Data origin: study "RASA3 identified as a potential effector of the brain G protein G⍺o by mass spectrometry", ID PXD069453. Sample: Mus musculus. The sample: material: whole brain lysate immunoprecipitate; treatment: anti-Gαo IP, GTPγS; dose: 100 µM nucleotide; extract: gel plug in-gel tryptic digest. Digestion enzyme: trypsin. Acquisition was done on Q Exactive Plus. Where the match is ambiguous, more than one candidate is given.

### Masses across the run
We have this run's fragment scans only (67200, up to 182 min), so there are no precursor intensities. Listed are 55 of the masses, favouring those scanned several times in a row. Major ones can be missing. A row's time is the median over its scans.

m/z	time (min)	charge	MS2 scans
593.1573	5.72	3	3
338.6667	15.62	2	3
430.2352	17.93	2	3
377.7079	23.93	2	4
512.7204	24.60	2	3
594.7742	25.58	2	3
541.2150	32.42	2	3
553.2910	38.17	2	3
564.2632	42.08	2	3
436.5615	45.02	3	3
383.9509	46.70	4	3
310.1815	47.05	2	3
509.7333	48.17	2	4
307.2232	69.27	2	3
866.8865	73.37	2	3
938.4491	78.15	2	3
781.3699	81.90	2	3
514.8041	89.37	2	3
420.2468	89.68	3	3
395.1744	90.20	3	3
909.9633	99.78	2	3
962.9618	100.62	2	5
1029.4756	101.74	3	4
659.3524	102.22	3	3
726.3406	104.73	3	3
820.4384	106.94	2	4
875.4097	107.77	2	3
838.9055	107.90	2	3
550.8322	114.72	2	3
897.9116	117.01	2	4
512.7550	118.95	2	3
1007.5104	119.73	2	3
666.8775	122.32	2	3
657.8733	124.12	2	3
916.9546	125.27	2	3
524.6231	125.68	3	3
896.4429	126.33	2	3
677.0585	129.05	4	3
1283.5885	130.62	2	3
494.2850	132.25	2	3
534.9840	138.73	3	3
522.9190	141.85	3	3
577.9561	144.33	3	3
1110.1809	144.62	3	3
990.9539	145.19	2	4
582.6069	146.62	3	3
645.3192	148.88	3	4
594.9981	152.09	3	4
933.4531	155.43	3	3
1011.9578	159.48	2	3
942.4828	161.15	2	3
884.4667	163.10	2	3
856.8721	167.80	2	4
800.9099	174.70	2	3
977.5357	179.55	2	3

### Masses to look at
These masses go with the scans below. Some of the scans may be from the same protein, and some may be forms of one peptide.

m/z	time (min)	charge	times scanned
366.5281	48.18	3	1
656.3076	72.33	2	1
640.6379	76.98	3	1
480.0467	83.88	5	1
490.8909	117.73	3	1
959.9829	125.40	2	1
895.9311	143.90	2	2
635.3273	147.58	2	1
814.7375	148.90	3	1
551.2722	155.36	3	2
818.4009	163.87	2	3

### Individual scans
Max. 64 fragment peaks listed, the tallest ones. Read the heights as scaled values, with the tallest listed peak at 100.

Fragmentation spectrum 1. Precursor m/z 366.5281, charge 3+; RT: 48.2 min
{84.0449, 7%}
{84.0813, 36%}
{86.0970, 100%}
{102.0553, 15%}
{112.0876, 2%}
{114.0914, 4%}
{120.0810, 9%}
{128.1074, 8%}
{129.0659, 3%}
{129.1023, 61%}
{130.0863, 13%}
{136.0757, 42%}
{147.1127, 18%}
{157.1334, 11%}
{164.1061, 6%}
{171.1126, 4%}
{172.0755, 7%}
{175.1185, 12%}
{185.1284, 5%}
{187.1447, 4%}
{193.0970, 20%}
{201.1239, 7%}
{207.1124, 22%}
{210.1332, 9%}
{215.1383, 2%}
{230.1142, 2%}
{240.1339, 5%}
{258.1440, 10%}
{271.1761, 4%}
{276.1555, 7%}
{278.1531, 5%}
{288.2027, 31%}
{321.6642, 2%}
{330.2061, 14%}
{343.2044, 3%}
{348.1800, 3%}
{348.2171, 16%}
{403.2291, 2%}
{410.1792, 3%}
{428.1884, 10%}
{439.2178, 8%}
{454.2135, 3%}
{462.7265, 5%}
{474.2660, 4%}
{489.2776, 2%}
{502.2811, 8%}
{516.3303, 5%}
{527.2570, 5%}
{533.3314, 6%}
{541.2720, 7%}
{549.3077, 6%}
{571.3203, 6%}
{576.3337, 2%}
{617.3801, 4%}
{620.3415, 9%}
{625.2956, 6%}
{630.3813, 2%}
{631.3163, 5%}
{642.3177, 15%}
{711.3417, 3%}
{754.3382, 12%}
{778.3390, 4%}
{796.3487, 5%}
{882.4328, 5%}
Likeliest peptide: (+42.01)-GGDRVPADLR (confidence 0.40); else (+42.01)-GGDRVPADIR (confidence 0.15)
Source protein: Sodium/potassium-transporting ATPase subunit alpha-2 (Atp1a2, Q6PIE5) (or a close relative), if the peptide is right
Interpreted peaks (best match): 86.0970 (L/I immonium); 112.0876 (R-NH3 immonium); 129.0659 (a2); 175.1185 (y1); 271.1761 (y2-NH3); 288.2027 (y2); 348.1800 (b7^2+); 403.2291 (y3); 410.1792 (b4-H2O); 428.1884 (b4); 474.2660 (y4); 527.2570 (b5); 571.3203 (y5)

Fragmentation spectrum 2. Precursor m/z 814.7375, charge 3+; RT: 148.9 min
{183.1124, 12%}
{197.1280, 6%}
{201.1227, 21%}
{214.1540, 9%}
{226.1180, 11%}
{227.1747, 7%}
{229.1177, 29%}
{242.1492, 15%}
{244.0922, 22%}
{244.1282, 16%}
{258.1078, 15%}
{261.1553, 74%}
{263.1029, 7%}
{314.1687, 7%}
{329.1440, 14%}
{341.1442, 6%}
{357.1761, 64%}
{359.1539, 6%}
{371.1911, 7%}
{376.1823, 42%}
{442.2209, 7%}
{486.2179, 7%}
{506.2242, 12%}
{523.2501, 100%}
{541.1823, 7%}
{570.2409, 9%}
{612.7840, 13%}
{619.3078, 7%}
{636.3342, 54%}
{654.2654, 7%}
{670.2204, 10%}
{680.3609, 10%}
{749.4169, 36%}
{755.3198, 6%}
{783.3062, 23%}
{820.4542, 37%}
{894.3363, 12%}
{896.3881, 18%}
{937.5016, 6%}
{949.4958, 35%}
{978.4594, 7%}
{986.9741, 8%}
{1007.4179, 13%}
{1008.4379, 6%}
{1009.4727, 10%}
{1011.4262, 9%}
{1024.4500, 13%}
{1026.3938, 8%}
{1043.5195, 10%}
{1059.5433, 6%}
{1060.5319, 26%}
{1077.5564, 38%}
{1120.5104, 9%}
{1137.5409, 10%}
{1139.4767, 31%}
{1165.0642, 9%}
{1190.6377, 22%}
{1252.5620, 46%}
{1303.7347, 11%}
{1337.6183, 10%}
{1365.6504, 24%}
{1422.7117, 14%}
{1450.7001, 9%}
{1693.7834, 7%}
Likeliest peptide: IDQLEC(+57.02)DHQLIQEALIFDNK (confidence 0.99)
Source protein: Alpha-actinin-1 (Actn1, Q7TPR4)
Interpreted peaks: 201.1227 (a2); 214.1540 (internal QL-CO); 227.1747 (internal LI); 229.1177 (b2); 242.1492 (internal QL); 244.0922 (internal DQ); 244.1282 (y2-NH3); 258.1078 (internal QE); 261.1553 (y2); 263.1029 (internal FD); 314.1687 (internal EAL); 329.1440 (internal QEA); 357.1761 (b3); 359.1539 (y3-NH3); 371.1911 (internal QLE); 376.1823 (y3); 486.2179 (internal DQLE); 506.2242 (y4-NH3); 523.2501 (y4); 541.1823 (internal C(+57.02)DHQ); 570.2409 (b9^2+); 619.3078 (y5-NH3); 636.3342 (y5); 749.4169 (y6); 820.4542 (y7); 949.4958 (y8); 978.4594 (y16-NH3^2+); 986.9741 (y16^2+); 1011.4262 (b8); 1043.5195 (y17^2+); 1059.5433 (y9-H2O); 1060.5319 (y9-NH3); 1077.5564 (y9); 1139.4767 (b9); 1165.0642 (y19^2+); 1190.6377 (y10); 1252.5620 (b10); 1303.7347 (y11); 1365.6504 (b11); 1693.7834 (b14)

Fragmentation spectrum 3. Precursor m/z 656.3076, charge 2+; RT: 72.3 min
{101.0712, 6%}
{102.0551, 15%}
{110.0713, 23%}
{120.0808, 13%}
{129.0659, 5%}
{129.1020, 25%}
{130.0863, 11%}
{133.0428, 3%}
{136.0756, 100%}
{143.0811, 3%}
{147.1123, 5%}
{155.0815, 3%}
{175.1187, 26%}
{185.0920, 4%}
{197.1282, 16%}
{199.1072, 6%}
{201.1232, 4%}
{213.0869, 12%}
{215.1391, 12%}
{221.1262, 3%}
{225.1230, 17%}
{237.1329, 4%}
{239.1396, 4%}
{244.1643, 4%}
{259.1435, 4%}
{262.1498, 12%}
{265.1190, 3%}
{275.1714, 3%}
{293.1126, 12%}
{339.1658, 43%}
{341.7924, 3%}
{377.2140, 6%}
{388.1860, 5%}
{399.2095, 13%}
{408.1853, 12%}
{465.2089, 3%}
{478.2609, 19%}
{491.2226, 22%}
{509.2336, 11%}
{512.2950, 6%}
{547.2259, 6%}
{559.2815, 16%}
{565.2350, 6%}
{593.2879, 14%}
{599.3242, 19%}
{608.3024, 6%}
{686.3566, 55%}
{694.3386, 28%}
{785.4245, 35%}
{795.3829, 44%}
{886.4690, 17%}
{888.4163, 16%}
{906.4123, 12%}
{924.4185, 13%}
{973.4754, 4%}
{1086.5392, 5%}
Likeliest peptide: (-17.03)-QLYETTDTTTR (confidence 0.99)
Source protein: Exportin-7 (Xpo7, Q9EPK7)
Interpreted peaks: 101.0712 (Q immonium); 102.0551 (E immonium); 136.0756 (Y immonium); 175.1187 (y1); 197.1282 (a2); 225.1230 (b2); 377.2140 (y3); 388.1860 (b3); 478.2609 (y4); 593.2879 (y5); 694.3386 (y6); 795.3829 (y7); 906.4123 (y8-H2O); 924.4185 (y8)

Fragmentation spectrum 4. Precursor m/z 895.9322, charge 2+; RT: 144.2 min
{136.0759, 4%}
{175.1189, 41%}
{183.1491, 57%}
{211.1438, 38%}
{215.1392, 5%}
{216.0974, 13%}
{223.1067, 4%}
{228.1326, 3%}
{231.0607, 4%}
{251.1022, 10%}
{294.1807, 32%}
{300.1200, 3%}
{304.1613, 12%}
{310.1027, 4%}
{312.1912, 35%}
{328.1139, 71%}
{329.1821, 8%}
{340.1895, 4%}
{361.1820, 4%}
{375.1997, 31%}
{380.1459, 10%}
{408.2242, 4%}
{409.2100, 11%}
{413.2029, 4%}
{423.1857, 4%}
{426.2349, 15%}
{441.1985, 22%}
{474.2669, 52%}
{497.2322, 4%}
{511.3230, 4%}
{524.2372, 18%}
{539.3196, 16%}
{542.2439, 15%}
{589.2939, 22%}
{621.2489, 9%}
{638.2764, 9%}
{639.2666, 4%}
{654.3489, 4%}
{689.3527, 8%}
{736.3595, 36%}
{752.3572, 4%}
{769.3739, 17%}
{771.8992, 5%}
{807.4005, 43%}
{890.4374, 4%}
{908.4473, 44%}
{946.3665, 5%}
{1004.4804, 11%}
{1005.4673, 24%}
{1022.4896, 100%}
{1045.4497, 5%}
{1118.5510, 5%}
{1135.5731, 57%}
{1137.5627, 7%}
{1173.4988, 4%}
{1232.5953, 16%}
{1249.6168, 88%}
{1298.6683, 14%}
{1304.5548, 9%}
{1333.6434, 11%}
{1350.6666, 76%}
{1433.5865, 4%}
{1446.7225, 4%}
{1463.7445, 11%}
Likeliest peptide: DDPLTNLNTAFDVAER (confidence 0.99)
Source protein: Alpha-actinin-1 (Actn1, Q7TPR4)
Interpreted peaks: 175.1189 (y1); 183.1491 (internal PL-CO); 211.1438 (internal PL); 215.1392 (internal LT); 216.0974 (internal TN); 228.1326 (internal NL); 231.0607 (b2); 294.1807 (internal PLT-H2O); 300.1200 (a3); 304.1613 (y2); 310.1027 (b3-H2O); 312.1912 (internal PLT); 328.1139 (b3); 329.1821 (internal LTN); 375.1997 (y3); 413.2029 (a4); 423.1857 (b4-H2O); 426.2349 (internal PLTN); 441.1985 (b4); 474.2669 (y4); 524.2372 (b5-H2O); 539.3196 (internal PLTNL); 542.2439 (b5); 589.2939 (y5); 638.2764 (b6-H2O); 639.2666 (b6-NH3); 736.3595 (y6); 769.3739 (b7); 771.8992 (y14-H2O^2+); 807.4005 (y7); 890.4374 (y8-H2O); 908.4473 (y8); 1004.4804 (y9-H2O); 1005.4673 (y9-NH3); 1022.4896 (y9); 1118.5510 (y10-NH3); 1135.5731 (y10); 1232.5953 (y11-NH3); 1249.6168 (y11); 1333.6434 (y12-NH3); 1350.6666 (y12); 1446.7225 (y13-NH3); 1463.7445 (y13)

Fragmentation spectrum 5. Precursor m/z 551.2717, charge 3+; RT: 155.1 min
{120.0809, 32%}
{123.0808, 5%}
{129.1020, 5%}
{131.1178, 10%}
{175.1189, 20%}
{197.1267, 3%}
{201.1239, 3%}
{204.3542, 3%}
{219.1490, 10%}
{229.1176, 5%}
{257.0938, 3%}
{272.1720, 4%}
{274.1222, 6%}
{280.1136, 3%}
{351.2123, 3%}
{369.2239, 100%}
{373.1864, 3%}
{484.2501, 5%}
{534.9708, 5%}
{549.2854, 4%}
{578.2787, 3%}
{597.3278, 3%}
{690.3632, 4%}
Likeliest peptide: LC(+57.02)FVGLMSM(+15.99)IDPPR (confidence 0.60); else LC(+57.02)FVGLM(+15.99)SMIDPPR (confidence 0.40)
Source protein: Sodium/potassium-transporting ATPase subunit alpha-2 (Atp1a2, Q6PIE5) (or a close relative)
Interpreted peaks (best match): 120.0809 (F immonium); 175.1189 (y1); 201.1239 (internal ID-CO); 229.1176 (internal ID); 272.1720 (y2); 274.1222 (b2); 351.2123 (y3-H2O); 369.2239 (y3); 484.2501 (y4); 690.3632 (b6)

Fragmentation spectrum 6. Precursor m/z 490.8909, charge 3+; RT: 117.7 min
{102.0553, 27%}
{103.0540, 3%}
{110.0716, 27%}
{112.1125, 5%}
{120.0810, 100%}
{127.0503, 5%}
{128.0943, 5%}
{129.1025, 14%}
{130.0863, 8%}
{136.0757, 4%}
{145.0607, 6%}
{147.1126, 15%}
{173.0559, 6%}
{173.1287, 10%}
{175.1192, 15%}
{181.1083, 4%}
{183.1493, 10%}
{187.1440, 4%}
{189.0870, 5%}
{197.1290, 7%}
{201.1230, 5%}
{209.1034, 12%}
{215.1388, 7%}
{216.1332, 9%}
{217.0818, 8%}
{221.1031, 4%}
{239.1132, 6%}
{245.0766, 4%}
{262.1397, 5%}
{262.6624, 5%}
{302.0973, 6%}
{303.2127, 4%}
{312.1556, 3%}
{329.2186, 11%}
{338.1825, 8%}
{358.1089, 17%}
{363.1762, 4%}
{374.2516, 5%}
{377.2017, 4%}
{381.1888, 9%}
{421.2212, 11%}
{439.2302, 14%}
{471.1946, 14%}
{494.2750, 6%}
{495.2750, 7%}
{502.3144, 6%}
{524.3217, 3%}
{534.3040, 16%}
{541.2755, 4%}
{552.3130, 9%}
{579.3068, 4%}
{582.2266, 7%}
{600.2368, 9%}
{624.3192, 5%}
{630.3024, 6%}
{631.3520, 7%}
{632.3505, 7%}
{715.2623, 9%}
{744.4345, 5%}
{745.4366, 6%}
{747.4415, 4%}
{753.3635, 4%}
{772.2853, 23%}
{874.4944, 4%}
Likeliest peptide: unidentified

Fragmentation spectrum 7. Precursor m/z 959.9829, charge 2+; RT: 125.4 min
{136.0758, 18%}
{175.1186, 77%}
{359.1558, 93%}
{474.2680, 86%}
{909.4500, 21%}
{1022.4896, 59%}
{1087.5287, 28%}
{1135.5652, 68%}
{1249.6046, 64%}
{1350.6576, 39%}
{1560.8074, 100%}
Compared with scan 4, this peptide measures about 128.10 Da heavier. Shared peaks include that scan's y1, y4, y9, y10, y11 and y12. Moved by the same mass: that scan's b2 to 359.1558 (b3 here).
Likeliest peptide: KDDPLTNLNTAFDVAER (confidence 0.90)
Source protein: Alpha-actinin-1 (Actn1, Q7TPR4)
Interpreted peaks: 175.1186 (y1); 359.1558 (b3); 474.2680 (y4); 1022.4896 (y9); 1135.5652 (y10); 1249.6046 (y11); 1350.6576 (y12); 1560.8074 (y14)

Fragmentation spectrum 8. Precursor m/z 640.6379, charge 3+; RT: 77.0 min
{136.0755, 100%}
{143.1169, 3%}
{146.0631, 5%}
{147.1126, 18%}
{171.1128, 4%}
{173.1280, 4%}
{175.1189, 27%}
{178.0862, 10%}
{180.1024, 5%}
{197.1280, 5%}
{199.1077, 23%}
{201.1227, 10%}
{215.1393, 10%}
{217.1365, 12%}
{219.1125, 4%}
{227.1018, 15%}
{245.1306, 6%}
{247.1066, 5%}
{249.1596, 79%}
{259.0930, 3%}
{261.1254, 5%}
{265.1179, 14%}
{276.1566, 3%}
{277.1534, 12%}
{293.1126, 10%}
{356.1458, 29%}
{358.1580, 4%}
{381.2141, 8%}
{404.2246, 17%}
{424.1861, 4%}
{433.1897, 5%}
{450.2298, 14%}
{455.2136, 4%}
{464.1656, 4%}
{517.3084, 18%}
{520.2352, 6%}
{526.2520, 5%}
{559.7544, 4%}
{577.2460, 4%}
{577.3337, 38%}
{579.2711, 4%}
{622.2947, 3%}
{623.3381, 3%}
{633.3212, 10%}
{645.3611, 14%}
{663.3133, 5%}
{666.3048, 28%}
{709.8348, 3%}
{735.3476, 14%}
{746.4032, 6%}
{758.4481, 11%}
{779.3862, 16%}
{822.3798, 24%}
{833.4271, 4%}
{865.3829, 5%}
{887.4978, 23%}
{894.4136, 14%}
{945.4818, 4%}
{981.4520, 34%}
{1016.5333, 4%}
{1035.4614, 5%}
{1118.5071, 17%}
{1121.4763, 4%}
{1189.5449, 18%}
Likeliest peptide: YLPEEVAHSDISETSSR (confidence 0.99)
Source protein: Glutamate receptor ionotropic, NMDA 2A (Grin2a, P35436)
Interpreted peaks: 136.0755 (Y immonium); 143.1169 (internal VA-CO); 171.1128 (internal VA); 173.1280 (internal IS-CO); 175.1189 (y1); 199.1077 (internal PE-CO); 201.1227 (internal IS); 227.1018 (internal PE); 249.1596 (a2); 259.0930 (internal EE); 277.1534 (b2); 356.1458 (internal PEE); 358.1580 (internal EEV); 450.2298 (y4); 455.2136 (internal PEEV); 526.2520 (internal PEEVA); 559.7544 (y10^2+); 579.2711 (y5); 663.3133 (internal PEEVAH); 666.3048 (y6); 779.3862 (y7); 822.3798 (y15^2+); 894.4136 (y8); 981.4520 (y9); 1118.5071 (y10); 1189.5449 (y11)

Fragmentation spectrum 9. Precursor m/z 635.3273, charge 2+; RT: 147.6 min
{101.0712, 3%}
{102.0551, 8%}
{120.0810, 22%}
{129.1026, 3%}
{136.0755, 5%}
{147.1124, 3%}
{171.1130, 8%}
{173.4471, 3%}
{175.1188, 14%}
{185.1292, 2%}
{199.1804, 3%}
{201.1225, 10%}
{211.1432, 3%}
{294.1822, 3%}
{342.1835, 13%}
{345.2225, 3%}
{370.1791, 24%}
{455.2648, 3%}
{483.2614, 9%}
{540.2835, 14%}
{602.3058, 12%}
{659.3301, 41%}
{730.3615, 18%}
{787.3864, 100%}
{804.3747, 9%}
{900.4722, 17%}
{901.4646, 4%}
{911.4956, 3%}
Likeliest peptide: C(+39.99)LIIGAGPC(+57.02)GLR (confidence 0.70)
Source protein: [F-actin]-monooxygenase MICAL3 (Mical3, Q8CJ19), if the peptide is right
Interpreted peaks: 171.1130 (internal IG); 175.1188 (y1); 342.1835 (a3); 345.2225 (y3); 370.1791 (b3); 455.2648 (a4); 483.2614 (b4); 540.2835 (b5); 602.3058 (y5); 659.3301 (y6); 730.3615 (y7); 787.3864 (y8); 900.4722 (y9)

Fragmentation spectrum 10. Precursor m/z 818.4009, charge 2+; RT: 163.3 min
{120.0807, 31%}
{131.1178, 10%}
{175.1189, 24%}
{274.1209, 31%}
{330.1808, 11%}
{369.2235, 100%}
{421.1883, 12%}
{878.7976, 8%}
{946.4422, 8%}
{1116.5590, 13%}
Likeliest peptide: LC(+57.02)FVGLMSMIDPPR (confidence 0.90)
Source protein: Sodium/potassium-transporting ATPase subunit alpha-2 (Atp1a2, Q6PIE5) (or a close relative)
Interpreted peaks: 120.0807 (F immonium); 175.1189 (y1); 274.1209 (b2); 369.2235 (y3); 421.1883 (b3); 946.4422 (y8); 1116.5590 (y10)

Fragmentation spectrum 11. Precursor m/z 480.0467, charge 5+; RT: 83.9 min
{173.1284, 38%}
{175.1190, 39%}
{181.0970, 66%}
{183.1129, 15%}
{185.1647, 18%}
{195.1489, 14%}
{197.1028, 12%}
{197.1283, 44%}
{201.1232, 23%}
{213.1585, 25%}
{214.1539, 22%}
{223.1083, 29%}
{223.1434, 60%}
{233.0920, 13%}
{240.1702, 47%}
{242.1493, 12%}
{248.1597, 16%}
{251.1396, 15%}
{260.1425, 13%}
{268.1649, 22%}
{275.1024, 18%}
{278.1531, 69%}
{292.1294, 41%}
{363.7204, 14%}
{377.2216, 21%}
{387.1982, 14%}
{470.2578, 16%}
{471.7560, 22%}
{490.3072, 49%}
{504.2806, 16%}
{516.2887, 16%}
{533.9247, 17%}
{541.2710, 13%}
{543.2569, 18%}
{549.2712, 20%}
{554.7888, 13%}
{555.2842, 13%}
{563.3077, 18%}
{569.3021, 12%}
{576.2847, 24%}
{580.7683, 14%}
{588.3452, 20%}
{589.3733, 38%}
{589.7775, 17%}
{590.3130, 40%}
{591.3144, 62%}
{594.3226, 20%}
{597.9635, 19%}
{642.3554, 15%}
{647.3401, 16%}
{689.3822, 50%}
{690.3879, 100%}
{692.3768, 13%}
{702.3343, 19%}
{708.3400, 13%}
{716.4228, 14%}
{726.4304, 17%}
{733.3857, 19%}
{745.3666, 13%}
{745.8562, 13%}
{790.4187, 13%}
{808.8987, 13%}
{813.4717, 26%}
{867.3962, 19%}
Likeliest peptide: YQLSIHEREDSPQSHVLVMK (confidence 0.90)
Source protein: Sodium/potassium-transporting ATPase subunit alpha-2 (Atp1a2, Q6PIE5)
Interpreted peaks: 260.1425 (y2-H2O); 275.1024 (b2-NH3); 278.1531 (y2); 292.1294 (b2); 363.7204 (y6^2+); 377.2216 (y3); 387.1982 (b3-H2O); 490.3072 (y4); 554.7888 (y10-NH3^2+); 563.3077 (y10^2+); 589.3733 (y5); 597.9635 (y15^3+); 726.4304 (y6); 813.4717 (y7)

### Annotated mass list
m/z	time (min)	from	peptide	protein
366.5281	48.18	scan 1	(+42.01)-GGDRVPADLR (only a guess)	Atp1a2 (or a close relative), if the peptide is right
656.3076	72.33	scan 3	(-17.03)-QLYETTDTTTR	Xpo7
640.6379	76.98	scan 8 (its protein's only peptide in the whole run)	YLPEEVAHSDISETSSR	Grin2a (rests on one peptide)
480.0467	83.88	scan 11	YQLSIHEREDSPQSHVLVMK	Atp1a2
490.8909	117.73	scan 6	no label	-
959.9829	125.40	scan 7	KDDPLTNLNTAFDVAER	Actn1
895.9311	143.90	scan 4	DDPLTNLNTAFDVAER	Actn1
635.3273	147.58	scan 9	C(+39.99)LIIGAGPC(+57.02)GLR (uncertain)	Mical3, if the peptide is right
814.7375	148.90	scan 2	IDQLEC(+57.02)DHQLIQEALIFDNK	Actn1
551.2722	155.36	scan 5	LC(+57.02)FVGLMSM(+15.99)IDPPR (site uncertain)	Atp1a2 (or a close relative)
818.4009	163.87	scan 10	LC(+57.02)FVGLMSMIDPPR	Atp1a2 (or a close relative)

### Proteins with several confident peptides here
- Scans 2, 4 and 7: 3 peptides of Alpha-actinin-1 (Actn1, Q7TPR4). These scans cover residues 198-214 and 685-704 of its 892 residues.
- Scans 5, 10 and 11: 2 peptides of Sodium/potassium-transporting ATPase subunit alpha-2 (Atp1a2, Q6PIE5). These scans cover residues 486-505 and 580-593 of its 1020 residues. 1 of the peptides could also come from a close relative. Scan 1 may belong here too.